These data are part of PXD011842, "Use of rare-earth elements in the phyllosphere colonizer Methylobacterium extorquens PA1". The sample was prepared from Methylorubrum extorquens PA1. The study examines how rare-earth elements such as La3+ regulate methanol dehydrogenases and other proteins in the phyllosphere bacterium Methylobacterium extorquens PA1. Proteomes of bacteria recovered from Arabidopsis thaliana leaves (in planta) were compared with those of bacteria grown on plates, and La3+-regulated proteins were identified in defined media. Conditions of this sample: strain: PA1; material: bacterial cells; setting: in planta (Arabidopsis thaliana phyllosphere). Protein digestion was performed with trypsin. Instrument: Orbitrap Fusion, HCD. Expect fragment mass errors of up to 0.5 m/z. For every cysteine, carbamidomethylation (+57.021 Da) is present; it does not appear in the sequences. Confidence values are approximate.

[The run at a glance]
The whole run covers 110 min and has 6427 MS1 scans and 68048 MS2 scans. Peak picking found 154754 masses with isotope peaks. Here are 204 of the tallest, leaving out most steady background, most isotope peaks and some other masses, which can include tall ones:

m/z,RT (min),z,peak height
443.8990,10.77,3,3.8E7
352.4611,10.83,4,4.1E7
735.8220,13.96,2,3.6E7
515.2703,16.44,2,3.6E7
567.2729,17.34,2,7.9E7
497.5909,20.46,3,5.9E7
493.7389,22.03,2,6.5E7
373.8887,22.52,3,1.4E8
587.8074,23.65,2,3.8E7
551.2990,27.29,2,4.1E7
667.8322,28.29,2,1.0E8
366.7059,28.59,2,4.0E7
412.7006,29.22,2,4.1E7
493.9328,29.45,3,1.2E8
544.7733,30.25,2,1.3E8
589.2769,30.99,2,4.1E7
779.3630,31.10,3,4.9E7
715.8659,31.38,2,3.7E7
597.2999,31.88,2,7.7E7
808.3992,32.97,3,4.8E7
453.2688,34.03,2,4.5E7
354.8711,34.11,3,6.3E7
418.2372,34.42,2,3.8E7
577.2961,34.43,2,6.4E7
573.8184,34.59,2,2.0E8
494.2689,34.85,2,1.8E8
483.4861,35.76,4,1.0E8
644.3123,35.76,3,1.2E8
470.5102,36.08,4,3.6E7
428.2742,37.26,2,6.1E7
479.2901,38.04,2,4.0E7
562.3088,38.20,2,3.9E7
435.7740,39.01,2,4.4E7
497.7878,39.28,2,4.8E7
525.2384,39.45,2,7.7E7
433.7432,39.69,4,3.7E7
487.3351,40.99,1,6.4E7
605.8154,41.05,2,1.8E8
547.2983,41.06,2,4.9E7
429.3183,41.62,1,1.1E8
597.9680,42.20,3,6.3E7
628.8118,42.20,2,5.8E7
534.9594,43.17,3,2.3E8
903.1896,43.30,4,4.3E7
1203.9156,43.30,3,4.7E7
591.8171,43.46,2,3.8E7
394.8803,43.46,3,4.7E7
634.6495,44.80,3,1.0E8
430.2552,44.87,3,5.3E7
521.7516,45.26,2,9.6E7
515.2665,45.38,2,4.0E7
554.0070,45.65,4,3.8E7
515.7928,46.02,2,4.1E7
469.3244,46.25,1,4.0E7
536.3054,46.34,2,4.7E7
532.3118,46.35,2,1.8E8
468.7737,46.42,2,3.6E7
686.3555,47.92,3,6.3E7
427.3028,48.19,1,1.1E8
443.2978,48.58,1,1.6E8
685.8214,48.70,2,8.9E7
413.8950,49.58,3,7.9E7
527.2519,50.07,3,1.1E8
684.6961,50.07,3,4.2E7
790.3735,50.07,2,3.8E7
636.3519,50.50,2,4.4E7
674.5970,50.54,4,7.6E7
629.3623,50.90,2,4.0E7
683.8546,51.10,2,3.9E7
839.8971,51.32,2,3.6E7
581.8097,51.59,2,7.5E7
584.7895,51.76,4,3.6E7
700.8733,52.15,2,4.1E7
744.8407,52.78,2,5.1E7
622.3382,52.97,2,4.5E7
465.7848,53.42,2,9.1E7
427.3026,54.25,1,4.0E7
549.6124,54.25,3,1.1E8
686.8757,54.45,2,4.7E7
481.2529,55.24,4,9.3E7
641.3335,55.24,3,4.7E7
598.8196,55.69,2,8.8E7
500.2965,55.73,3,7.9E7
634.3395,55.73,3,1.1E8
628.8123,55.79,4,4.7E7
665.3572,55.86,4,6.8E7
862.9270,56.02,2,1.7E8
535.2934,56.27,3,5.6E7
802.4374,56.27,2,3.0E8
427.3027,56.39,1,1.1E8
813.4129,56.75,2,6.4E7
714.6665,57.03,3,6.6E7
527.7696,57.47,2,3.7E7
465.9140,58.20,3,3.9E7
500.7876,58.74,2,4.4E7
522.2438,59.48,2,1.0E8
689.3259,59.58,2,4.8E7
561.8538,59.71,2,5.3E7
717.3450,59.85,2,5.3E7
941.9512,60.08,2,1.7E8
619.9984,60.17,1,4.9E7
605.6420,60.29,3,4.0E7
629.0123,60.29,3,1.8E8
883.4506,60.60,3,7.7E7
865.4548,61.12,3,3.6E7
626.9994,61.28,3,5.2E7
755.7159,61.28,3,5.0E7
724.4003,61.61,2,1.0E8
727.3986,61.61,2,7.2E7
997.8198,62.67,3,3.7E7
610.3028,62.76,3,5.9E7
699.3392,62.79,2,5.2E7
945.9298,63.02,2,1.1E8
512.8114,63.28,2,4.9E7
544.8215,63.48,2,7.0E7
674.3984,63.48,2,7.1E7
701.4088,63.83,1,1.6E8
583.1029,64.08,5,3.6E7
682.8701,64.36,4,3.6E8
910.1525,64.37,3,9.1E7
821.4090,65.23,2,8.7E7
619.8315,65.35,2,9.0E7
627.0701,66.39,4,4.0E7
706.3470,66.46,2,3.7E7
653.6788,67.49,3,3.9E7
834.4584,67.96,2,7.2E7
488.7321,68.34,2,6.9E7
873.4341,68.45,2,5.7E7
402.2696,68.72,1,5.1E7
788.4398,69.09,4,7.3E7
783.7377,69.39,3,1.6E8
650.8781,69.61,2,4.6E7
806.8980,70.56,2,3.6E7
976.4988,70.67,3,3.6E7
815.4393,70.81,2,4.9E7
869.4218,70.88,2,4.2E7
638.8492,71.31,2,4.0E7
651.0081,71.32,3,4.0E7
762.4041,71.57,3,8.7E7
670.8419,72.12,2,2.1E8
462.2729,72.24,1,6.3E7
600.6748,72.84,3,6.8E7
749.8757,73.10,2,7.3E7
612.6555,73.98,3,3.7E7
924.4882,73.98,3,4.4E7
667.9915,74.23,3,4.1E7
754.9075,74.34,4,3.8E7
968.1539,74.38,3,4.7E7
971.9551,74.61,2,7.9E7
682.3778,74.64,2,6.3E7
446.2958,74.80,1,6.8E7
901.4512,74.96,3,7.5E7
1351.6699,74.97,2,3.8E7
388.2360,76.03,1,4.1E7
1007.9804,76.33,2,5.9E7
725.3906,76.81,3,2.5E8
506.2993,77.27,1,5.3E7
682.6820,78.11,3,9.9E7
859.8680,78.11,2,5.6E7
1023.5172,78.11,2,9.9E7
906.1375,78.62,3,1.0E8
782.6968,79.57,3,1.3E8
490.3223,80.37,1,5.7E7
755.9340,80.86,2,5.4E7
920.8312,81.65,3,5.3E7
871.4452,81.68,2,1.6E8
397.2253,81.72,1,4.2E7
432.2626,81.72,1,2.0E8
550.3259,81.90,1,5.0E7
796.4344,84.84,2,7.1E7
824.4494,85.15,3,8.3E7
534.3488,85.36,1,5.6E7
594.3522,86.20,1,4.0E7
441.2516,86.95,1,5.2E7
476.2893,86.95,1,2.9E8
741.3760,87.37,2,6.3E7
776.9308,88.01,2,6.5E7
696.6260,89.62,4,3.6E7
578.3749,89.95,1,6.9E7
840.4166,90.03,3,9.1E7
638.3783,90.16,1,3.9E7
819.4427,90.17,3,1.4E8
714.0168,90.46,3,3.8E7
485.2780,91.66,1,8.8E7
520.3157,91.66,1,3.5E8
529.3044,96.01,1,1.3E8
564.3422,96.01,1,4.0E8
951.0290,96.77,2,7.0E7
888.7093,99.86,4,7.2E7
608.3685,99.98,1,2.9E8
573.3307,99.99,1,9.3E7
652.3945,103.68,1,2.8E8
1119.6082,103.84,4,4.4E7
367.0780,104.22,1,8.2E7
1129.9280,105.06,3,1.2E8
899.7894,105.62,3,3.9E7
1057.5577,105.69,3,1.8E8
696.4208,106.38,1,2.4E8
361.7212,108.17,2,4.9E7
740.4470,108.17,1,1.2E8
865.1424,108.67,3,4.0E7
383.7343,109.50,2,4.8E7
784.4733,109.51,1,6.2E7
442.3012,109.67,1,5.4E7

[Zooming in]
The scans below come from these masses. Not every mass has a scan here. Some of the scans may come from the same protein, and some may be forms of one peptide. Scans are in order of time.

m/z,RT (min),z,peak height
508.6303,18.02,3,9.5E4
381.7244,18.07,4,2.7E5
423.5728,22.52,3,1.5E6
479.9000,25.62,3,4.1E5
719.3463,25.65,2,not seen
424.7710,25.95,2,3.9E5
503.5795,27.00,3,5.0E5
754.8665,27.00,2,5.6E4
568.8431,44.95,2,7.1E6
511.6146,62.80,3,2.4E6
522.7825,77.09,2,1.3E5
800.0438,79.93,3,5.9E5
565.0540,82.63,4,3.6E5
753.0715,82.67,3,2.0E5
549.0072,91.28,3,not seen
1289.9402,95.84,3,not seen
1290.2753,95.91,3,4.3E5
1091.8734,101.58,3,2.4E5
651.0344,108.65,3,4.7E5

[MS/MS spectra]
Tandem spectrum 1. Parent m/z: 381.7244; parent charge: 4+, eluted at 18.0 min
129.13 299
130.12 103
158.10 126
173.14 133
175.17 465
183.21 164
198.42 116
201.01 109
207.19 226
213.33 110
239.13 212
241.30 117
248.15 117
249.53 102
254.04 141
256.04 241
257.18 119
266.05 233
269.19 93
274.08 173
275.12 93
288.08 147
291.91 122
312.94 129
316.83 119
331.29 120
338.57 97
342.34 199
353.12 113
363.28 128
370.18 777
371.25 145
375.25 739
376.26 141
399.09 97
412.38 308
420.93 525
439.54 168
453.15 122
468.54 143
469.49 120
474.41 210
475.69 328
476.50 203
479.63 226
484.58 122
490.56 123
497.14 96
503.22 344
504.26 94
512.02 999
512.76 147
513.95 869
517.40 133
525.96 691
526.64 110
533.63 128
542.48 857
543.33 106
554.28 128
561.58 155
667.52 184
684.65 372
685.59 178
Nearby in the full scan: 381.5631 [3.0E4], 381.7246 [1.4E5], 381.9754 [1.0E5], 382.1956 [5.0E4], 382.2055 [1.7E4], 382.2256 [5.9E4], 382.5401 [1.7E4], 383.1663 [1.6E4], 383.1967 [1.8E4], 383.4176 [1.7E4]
Likeliest peptide: VRNAGGERPLVTVR
Conf.: 99%
Assignments: 175.17 y1, 274.08 y2, 370.18 b3, 371.25 b3 M+1, 375.25 y3, 376.26 y3 M+1, 420.93 y7 2+ or b8 2+, 474.41 y4, 475.69 y13 3+, 513.95 y9 2+, 525.96 b10 2+, 542.48 y10 2+, 684.65 y6, 685.59 y6 M+1

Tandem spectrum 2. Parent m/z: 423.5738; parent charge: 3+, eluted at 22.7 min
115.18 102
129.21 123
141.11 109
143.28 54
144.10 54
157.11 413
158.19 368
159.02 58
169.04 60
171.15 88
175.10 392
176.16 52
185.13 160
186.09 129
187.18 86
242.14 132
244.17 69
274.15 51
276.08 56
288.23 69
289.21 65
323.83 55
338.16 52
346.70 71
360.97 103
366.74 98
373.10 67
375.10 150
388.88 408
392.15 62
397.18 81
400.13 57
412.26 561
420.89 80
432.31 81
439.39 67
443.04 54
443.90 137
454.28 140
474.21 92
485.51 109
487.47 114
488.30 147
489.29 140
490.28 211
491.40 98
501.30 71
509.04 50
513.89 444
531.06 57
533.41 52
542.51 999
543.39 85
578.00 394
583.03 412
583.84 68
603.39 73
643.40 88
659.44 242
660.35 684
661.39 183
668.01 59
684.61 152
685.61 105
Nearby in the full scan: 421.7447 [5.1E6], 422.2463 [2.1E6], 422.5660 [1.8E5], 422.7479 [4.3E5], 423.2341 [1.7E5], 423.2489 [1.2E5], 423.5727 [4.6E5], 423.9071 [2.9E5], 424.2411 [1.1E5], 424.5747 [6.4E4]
Against scan 1, this peptide measures about 255.17 Da lighter. Shared peaks include that scan's y1, y2, y3, y4, y6, y9 2+ and y10 2+.
Likeliest peptide: NAGGERPLVTVR
Conf.: 99%
Assignments: 157.11 y1-H2O, 169.04 b2-NH3, 175.10 y1, 274.15 y2, 375.10 y3, 420.89 y7 2+, 474.21 y4, 485.51 y8 2+, 513.89 y9 2+, 542.51 y10 2+, 578.00 y11 2+, 684.61 y6

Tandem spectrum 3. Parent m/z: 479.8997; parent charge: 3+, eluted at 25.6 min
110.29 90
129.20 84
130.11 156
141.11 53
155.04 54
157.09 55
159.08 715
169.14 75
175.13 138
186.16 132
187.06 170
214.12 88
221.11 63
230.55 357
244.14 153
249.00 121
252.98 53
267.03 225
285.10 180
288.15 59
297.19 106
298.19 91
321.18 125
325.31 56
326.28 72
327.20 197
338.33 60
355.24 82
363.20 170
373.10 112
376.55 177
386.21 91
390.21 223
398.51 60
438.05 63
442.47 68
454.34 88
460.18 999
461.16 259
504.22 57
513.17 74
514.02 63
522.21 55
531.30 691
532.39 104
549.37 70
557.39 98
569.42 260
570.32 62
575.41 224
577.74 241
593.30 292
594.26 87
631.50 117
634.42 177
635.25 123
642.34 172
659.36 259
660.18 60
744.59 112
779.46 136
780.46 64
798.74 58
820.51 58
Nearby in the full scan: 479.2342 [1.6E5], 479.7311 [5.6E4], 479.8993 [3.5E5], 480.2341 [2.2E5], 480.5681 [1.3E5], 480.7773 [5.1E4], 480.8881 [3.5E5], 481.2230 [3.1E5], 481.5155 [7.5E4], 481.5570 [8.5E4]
Likeliest peptide: EHPGTAWQAPTSR
Conf.: 99%
Assignments: 157.09 y1-H2O, 159.08 imm. W, 175.13 y1, 230.55 y4 2+, 244.14 y2-H2O, 267.03 b2, 288.15 b6-H2O 2+, 297.19 b6 2+, 363.20 y3, 390.21 b7 2+, 454.34 b8 2+, 460.18 y4, 461.16 y4 M+1, 504.22 b5-H2O, 522.21 b5, 531.30 y5, 532.39 y5 M+1, 593.30 b6, 594.26 b6 M+1, 642.34 y6-NH3, 659.36 y6, 660.18 y6 M+1, 779.46 b7, 780.46 b7 M+1

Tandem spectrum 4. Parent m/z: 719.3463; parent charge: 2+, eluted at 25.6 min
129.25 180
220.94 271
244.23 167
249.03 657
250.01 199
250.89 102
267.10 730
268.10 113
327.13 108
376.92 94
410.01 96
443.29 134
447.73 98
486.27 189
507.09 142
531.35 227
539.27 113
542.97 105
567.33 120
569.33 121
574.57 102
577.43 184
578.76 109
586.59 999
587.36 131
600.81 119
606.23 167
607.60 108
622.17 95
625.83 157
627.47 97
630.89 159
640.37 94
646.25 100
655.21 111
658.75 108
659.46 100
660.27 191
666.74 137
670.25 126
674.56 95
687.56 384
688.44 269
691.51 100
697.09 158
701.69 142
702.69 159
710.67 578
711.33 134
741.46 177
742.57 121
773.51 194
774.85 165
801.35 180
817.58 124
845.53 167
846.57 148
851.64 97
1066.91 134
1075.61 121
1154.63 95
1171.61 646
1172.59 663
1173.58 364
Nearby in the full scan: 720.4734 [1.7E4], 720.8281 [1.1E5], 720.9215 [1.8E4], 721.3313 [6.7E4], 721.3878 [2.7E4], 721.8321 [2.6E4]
Same neutral mass as scan 3, in a different charge state and at about the same time. The peaks in common include scan 3's b2, y5 and y6.
Likeliest peptide: EHPGTAWQAPTSR
Conf.: 98%
Assignments: 244.23 y2-H2O, 249.03 b2-H2O, 267.10 b2, 443.29 y4-NH3, 531.35 y5, 586.59 y11 2+, 659.46 y6, 710.67 prec-H2O 2+, 845.53 y7, 1075.61 b10, 1154.63 y11-NH3, 1171.61 y11

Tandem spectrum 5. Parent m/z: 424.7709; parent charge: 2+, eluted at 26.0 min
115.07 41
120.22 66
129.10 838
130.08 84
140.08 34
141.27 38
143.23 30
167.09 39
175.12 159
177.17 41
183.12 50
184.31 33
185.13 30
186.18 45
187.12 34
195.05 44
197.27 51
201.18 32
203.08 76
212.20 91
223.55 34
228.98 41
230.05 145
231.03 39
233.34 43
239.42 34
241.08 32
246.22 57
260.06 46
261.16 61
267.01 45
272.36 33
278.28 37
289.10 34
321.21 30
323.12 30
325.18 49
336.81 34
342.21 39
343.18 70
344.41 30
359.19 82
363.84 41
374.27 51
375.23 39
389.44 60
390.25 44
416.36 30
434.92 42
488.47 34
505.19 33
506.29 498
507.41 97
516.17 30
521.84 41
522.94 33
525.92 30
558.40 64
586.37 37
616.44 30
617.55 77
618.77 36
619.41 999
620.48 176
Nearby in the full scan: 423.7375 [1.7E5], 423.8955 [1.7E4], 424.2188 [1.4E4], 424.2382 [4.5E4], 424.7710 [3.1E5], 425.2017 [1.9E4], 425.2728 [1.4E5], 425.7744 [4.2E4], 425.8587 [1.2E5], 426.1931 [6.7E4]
Likeliest peptide: TKLFIAR
Conf.: 99%
Assignments: 175.12 y1, 212.20 b2-H2O, 230.05 b2, 246.22 y2, 325.18 b3-H2O, 342.21 y3-NH3, 343.18 b3, 359.19 y3, 506.29 y4, 507.41 y4 M+1, 586.37 b5-NH3, 619.41 y5, 620.48 y5 M+1

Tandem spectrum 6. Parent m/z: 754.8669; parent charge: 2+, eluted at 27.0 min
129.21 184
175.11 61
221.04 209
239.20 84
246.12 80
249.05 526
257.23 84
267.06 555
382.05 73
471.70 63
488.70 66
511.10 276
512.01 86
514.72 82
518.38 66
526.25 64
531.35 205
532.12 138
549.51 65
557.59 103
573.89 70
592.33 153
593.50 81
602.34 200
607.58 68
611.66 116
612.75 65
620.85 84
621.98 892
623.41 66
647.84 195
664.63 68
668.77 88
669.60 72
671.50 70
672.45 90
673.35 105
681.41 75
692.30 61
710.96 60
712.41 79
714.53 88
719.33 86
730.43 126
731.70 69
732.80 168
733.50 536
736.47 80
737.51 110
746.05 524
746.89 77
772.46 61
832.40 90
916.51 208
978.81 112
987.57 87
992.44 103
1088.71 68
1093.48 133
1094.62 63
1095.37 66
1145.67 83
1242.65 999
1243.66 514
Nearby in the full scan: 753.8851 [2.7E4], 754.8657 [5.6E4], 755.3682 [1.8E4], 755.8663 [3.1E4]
Relative to scan 4, the neutral mass is about 71.04 Da heavier. The peaks in common include that scan's b2. Shifted by that mass, divided by the ion's charge: that scan's y5 to 602.34 (y6 here), y6 to 730.43 (y7 here), y7 to 916.51 (y8 here), y11 to 1242.65 (y12 here), y11 2+ to 621.98 (y12 2+ here).
Likeliest peptide: EHPGTAWQAPTSRA
Conf.: 99%
Assignments: 239.20 a2, 246.12 y2, 249.05 b2-H2O, 267.06 b2, 531.35 y5, 602.34 y6, 621.98 y12 2+, 681.41 y13-H2O 2+, 712.41 y7-H2O, 730.43 y7, 746.05 prec-H2O 2+, 916.51 y8, 987.57 y9, 1088.71 y10, 1145.67 y11, 1242.65 y12, 1243.66 y12 M+1

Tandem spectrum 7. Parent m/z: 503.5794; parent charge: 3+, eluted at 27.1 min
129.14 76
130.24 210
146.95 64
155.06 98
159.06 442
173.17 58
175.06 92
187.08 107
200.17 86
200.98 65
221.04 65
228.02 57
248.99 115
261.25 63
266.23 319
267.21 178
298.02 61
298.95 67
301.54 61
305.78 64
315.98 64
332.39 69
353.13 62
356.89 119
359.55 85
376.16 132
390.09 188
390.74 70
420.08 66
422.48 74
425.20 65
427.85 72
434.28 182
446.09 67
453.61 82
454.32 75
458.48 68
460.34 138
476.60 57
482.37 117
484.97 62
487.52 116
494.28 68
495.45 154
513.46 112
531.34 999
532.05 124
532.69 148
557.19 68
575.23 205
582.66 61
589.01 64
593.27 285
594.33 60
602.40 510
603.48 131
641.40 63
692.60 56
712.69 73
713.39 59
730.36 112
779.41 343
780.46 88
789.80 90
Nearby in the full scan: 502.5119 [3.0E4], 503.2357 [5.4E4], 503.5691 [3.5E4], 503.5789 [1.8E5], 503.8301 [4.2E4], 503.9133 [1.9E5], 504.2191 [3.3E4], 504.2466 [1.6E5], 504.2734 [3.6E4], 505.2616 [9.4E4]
The same neutral mass as scan 6, in a different charge state and at about the same time. Shared peaks include scan 6's y5, y6 and y7.
Likeliest peptide: EHPGTAWQAPTSRA
Conf.: 99%
Assignments: 159.06 imm. W, 266.23 y5 2+, 356.89 y7-H2O 2+, 390.09 b7 2+, 434.28 y4, 454.32 b8 2+, 531.34 y5, 575.23 b6-H2O, 589.01 b11 2+, 593.27 b6, 594.33 b6 M+1, 602.40 y6, 603.48 y6 M+1, 713.39 y7-NH3, 730.36 y7, 779.41 b7, 780.46 b7 M+1

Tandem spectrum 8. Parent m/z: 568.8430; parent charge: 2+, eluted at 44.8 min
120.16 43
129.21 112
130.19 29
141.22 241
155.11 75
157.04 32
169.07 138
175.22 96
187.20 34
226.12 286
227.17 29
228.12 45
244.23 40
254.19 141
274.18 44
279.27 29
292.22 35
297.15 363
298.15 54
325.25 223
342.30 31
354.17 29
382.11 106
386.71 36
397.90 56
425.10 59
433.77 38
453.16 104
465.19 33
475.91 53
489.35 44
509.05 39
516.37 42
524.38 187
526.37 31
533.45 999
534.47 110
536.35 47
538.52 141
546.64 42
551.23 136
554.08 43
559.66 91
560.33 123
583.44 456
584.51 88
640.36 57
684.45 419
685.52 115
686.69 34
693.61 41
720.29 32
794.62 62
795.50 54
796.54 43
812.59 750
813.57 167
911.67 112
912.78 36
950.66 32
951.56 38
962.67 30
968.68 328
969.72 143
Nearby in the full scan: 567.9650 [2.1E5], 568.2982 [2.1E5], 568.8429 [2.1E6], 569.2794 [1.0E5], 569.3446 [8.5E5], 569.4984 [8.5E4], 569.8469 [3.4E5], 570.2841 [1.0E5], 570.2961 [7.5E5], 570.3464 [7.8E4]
Likeliest peptide: LNPAGSIPVLR
Conf.: 80%
Assignments: 175.22 y1, 228.12 b2, 297.15 a3, 325.25 b3, 453.16 b5, 559.66 prec-H2O 2+, 684.45 y6, 685.52 y6 M+1, 794.62 y8-H2O, 812.59 y8, 813.57 y8 M+1, 962.67 b10

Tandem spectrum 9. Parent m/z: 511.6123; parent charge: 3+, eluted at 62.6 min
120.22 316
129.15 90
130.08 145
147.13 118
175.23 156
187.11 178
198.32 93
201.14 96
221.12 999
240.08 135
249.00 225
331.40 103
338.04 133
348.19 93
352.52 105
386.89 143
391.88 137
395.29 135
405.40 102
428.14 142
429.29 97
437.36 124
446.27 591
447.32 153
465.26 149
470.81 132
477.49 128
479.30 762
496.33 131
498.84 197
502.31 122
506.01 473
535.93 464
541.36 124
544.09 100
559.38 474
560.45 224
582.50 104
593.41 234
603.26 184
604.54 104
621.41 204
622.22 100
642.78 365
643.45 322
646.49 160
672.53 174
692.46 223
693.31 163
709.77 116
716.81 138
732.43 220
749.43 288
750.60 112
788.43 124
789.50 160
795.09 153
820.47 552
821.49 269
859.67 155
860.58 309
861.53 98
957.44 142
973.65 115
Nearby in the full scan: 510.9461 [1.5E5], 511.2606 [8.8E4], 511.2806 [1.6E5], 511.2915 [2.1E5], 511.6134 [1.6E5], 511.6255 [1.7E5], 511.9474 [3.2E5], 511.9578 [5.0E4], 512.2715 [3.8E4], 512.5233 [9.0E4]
Likeliest peptide: TFVDLHAQGLIYR
Conf.: 99%
Assignments: 120.22 imm. F, 175.23 y1, 221.12 a2, 249.00 b2, 338.04 y2, 348.19 b3, 479.30 y8 2+, 506.01 prec-H2O 3+, 535.93 y9 2+, 593.41 y10 2+, 621.41 y5, 622.22 y5 M+1, 642.78 y11 2+, 749.43 y6, 750.60 y6 M+1, 820.47 y7, 821.49 y7 M+1, 957.44 y8

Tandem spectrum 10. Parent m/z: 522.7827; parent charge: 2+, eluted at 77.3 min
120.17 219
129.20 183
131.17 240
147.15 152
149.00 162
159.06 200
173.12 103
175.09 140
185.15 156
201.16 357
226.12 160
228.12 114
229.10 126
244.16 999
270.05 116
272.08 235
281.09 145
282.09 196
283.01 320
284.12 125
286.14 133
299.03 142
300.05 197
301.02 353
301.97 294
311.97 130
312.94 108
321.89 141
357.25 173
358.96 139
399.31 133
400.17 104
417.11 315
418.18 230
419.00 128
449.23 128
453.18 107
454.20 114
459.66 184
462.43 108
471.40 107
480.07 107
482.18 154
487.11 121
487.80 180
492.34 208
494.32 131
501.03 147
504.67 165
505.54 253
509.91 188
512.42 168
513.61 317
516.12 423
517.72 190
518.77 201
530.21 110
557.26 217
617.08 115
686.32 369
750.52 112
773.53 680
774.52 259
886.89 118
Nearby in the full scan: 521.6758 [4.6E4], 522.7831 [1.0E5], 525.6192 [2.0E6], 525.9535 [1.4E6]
Likeliest peptide: RDRHAHPR
Conf.: 55%
Assignments: 129.20 a1, 175.09 y1, 244.16 a2, 272.08 b2 or y2, 513.61 prec-H2O 2+, 773.53 y6, 774.52 y6 M+1

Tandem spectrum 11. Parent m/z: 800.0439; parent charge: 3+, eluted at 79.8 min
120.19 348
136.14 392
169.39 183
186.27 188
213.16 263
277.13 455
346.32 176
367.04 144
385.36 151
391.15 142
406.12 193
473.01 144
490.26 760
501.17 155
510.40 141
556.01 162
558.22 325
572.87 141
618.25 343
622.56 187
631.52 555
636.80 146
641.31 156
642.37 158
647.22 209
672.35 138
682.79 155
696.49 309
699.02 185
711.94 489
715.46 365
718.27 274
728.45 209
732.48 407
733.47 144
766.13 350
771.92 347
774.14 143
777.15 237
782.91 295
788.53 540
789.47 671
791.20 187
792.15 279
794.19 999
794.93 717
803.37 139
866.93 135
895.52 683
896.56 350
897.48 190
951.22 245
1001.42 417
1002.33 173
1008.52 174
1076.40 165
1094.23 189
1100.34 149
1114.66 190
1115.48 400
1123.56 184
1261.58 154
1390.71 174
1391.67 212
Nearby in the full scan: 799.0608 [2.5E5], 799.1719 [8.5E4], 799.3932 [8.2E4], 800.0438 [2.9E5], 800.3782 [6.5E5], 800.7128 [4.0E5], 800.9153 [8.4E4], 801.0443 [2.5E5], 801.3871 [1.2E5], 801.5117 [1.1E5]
Likeliest peptide: AMREDDAPDLFEIYNQPAFR
Conf.: 99%
Assignments: 120.19 imm. F, 136.14 imm. Y, 367.04 y6 2+, 490.26 y4, 501.17 b9 2+, 558.22 b10 2+, 618.25 y5, 622.56 b11-H2O 2+, 631.52 b11 2+, 718.27 b6, 732.48 y6, 733.47 y6 M+1, 789.47 b7, 794.19 prec-H2O 3+, 895.52 y7, 896.56 y7 M+1, 1001.42 b9, 1002.33 b9 M+1, 1008.52 y8, 1114.66 b10, 1261.58 b11, 1390.71 b12

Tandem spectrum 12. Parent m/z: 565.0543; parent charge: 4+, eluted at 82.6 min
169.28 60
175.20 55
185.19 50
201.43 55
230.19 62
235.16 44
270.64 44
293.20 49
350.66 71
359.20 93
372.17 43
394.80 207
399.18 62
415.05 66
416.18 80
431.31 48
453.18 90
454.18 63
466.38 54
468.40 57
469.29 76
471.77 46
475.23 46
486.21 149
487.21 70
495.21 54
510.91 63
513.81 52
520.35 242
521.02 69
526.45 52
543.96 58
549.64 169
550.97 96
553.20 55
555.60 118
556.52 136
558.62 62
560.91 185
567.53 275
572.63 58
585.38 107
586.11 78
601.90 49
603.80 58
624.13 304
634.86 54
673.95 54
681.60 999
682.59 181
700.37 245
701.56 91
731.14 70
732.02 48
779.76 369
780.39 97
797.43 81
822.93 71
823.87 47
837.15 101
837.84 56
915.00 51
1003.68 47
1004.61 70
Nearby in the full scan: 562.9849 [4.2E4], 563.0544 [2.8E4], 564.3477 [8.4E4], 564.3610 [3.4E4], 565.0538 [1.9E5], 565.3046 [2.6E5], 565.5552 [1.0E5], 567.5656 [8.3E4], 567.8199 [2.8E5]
Likeliest peptide: SKGNVVDPVDLIDRFGADALR
Conf.: 99%
Assignments: 175.20 y1, 350.66 b7 2+, 359.20 y3, 399.18 b8 2+, 453.18 y8 2+, 469.29 b5-NH3, 486.21 b5, 520.35 y14 3+, 560.91 prec-H2O 4+, 567.53 y10 2+, 585.38 b6, 624.13 y11 2+, 681.60 y12 2+, 700.37 b7, 701.56 b7 M+1, 731.14 y13 2+, 779.76 y14 2+, 780.39 b8-NH3, 797.43 b8, 837.15 y15 2+

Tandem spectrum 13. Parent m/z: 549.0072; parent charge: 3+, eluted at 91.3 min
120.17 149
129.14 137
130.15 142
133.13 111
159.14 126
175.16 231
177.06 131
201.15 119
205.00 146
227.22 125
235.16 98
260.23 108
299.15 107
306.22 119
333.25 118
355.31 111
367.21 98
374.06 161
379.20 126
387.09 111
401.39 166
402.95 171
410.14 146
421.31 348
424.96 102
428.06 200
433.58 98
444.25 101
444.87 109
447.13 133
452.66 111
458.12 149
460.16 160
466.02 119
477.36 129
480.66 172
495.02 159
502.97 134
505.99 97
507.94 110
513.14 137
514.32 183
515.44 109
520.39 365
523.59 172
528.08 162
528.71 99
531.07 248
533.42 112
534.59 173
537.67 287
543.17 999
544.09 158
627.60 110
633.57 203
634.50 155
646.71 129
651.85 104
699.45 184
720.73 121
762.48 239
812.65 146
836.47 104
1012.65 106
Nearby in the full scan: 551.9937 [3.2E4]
Likeliest peptide: KITSIVGLAEIVFVR
Conf.: 99%
Assignments: 120.17 imm. F, 175.16 y1, 421.31 y3, 520.39 y4, 543.17 prec-H2O 3+, 633.57 y5, 651.85 y12 2+, 699.45 b7, 762.48 y6, 812.65 b8, 1012.65 b10

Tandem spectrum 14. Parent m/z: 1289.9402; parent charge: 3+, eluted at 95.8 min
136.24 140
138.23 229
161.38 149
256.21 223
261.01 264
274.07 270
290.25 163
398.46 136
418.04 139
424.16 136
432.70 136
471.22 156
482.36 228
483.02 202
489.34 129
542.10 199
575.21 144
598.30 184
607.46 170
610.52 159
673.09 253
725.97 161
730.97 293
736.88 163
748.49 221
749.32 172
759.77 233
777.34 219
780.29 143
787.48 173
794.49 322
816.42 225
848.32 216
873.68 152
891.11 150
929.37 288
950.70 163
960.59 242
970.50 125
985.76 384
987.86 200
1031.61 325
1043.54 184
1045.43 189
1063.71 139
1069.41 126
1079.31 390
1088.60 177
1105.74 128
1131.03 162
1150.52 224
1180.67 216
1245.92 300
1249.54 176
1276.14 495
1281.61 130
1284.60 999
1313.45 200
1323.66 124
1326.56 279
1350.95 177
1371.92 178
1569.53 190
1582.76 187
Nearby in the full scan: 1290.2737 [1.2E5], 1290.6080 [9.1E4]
Likeliest peptide: LFVEAAYPEDEIVEITEPGEWVSDSDTGTKNGDVR
Conf.: 90%
Assignments: 261.01 b2, 274.07 y2, 471.22 b4-H2O, 489.34 b4, 542.10 y5-H2O or b5-H2O, 575.21 y11 2+, 725.97 y14 2+, 794.49 b7, 929.37 y9-H2O, 960.59 y18 2+, 1045.43 y10-NH3, 1245.92 y23 2+

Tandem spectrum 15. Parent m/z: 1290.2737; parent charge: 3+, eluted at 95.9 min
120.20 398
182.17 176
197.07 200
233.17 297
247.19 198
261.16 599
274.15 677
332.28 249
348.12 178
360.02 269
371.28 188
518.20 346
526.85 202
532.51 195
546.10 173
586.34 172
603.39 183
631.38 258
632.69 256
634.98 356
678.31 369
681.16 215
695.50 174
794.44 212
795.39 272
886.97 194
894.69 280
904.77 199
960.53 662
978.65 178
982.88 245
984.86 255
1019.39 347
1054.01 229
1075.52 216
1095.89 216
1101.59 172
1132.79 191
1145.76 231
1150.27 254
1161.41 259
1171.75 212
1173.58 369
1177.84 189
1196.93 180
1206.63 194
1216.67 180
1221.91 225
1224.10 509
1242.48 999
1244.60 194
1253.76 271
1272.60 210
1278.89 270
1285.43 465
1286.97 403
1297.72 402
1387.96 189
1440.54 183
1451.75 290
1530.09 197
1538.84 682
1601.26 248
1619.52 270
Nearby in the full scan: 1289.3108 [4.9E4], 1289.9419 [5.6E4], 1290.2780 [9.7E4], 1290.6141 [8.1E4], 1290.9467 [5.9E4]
Against scan 14, this peptide measures about 1.00 Da heavier. The peaks in common include that scan's b2, b7 and y2.
Likeliest peptide: LFVEAAYPEDEIVEITEPGEWVSDSDTGTKN[+0.9840]GDVR
Conf.: 75%
Assignments: 120.20 imm. F, 233.17 a2, 261.16 b2, 274.15 y2, 332.28 a3, 371.28 y3-H2O, 532.51 y10 2+, 603.39 a6, 631.38 b6, 794.44 b7, 1132.79 y21 2+, 1196.93 y22 2+, 1451.75 y14

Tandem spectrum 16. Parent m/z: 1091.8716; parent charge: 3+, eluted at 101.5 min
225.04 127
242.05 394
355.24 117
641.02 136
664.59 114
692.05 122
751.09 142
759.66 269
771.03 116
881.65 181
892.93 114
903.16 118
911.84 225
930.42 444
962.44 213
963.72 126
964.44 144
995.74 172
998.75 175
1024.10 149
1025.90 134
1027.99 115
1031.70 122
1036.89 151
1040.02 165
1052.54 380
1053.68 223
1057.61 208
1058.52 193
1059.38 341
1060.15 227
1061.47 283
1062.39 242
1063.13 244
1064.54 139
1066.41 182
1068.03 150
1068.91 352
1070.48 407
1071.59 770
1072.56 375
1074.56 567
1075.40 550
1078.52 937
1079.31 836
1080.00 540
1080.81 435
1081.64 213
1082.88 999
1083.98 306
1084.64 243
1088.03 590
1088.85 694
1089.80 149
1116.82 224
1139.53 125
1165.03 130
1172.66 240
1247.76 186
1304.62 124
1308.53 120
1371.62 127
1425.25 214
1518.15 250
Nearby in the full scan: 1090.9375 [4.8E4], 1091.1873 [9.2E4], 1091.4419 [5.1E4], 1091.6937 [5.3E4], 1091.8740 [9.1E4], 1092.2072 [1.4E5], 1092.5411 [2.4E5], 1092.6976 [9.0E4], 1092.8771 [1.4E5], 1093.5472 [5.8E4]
Likeliest peptide: IQIAGNADFLDGAEPEDAALALDGLDRFEAR
Conf.: 90%
Assignments: 225.04 b2-NH3, 242.05 b2, 355.24 b3, 759.66 y14 2+, 881.65 y16 2+, 930.42 b9 or y17 2+, 963.72 y8, 1061.47 y9-NH3, 1062.39 y9-NH3 M+1, 1078.52 y9, 1172.66 y22 2+

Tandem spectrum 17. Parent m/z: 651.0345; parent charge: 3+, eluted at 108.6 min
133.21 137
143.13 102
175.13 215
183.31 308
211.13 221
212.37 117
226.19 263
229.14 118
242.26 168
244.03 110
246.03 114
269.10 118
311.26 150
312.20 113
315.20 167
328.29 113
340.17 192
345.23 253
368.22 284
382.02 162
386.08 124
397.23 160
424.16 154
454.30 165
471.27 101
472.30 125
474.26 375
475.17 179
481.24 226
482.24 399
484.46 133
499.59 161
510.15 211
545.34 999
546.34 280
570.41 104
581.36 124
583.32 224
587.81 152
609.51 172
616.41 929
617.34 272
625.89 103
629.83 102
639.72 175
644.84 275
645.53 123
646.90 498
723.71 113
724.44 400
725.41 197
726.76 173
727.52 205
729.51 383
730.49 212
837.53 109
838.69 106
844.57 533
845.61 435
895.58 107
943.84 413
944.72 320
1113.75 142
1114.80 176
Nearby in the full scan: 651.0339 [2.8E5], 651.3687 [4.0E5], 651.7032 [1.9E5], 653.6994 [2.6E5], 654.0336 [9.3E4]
Likeliest peptide: GSVAALPLEGIVDLAAEVAR
Conf.: 99%
Assignments: 175.13 y1, 226.19 b3-H2O, 229.14 y2-NH3, 315.20 b4, 328.29 y3-NH3, 345.23 y3, 368.22 b5-H2O, 472.30 y9 2+, 474.26 y4, 545.34 y5, 546.34 y5 M+1, 616.41 y6, 617.34 y6 M+1, 729.51 y7, 730.49 y7 M+1, 844.57 y8, 895.58 b10, 1113.75 y11

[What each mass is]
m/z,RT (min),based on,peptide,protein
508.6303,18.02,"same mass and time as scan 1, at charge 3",VRNAGGERPLVTVR,Uncharacterized protein (A0A1S1PB00)
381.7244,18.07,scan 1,VRNAGGERPLVTVR,Uncharacterized protein (A0A1S1PB00)
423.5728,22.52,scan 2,NAGGERPLVTVR,Uncharacterized protein (A0A1S1PB00)
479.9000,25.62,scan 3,EHPGTAWQAPTSR,Uncharacterized protein (A0A1S1PB00)
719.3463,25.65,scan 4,EHPGTAWQAPTSR,Uncharacterized protein (A0A1S1PB00)
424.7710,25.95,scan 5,TKLFIAR,Uncharacterized protein (A0A1S1PB00)
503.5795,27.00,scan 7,EHPGTAWQAPTSRA,Uncharacterized protein (A0A1S1PB00)
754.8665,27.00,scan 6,EHPGTAWQAPTSRA,Uncharacterized protein (A0A1S1PB00)
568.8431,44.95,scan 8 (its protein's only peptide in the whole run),LNPAGSIPVLR (uncertain),"Glutathione S-transferase family protein (A0AAX3WM94), if the peptide is right (rests on one peptide)"
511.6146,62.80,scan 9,TFVDLHAQGLIYR,valS
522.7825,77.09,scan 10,RDRHAHPR (uncertain),-
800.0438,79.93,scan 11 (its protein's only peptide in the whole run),AMREDDAPDLFEIYNQPAFR,GNAT family N-acetyltransferase (A0A1S1P2S8) (rests on one peptide)
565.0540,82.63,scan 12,SKGNVVDPVDLIDRFGADALR,valS
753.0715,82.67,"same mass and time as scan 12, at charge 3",SKGNVVDPVDLIDRFGADALR,valS
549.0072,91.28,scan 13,KITSIVGLAEIVFVR,Molybdopterin molybdenumtransferase (A0A2N9AQW3)
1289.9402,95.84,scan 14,LFVEAAYPEDEIVEITEPGEWVSDSDTGTKNGDVR,Uncharacterized protein (A0A1S1PB00)
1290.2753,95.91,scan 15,LFVEAAYPEDEIVEITEPGEWVSDSDTGTKN[+0.9840]GDVR (uncertain),"Uncharacterized protein (A0A1S1PB00), if the peptide is right"
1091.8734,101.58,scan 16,IQIAGNADFLDGAEPEDAALALDGLDRFEAR,valS
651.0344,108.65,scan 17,GSVAALPLEGIVDLAAEVAR,valS

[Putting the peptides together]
- Scans 1, 2, 3, 4, 5, 6, 7 and 14: 6 peptides of Uncharacterized protein (BK022_03240, A0A1S1PB00, Methylorubrum extorquens). These scans cover residues 2-22 and 31-79 of its 79 residues. Scan 15 may belong here too.
- Scans 9, 12, 16 and 17: 4 peptides of Valine--tRNA ligase (valS, A0AAX3WGP4, Methylorubrum extorquens). These scans cover residues 159-171, 309-339, 552-572 and 827-846 of its 906 residues.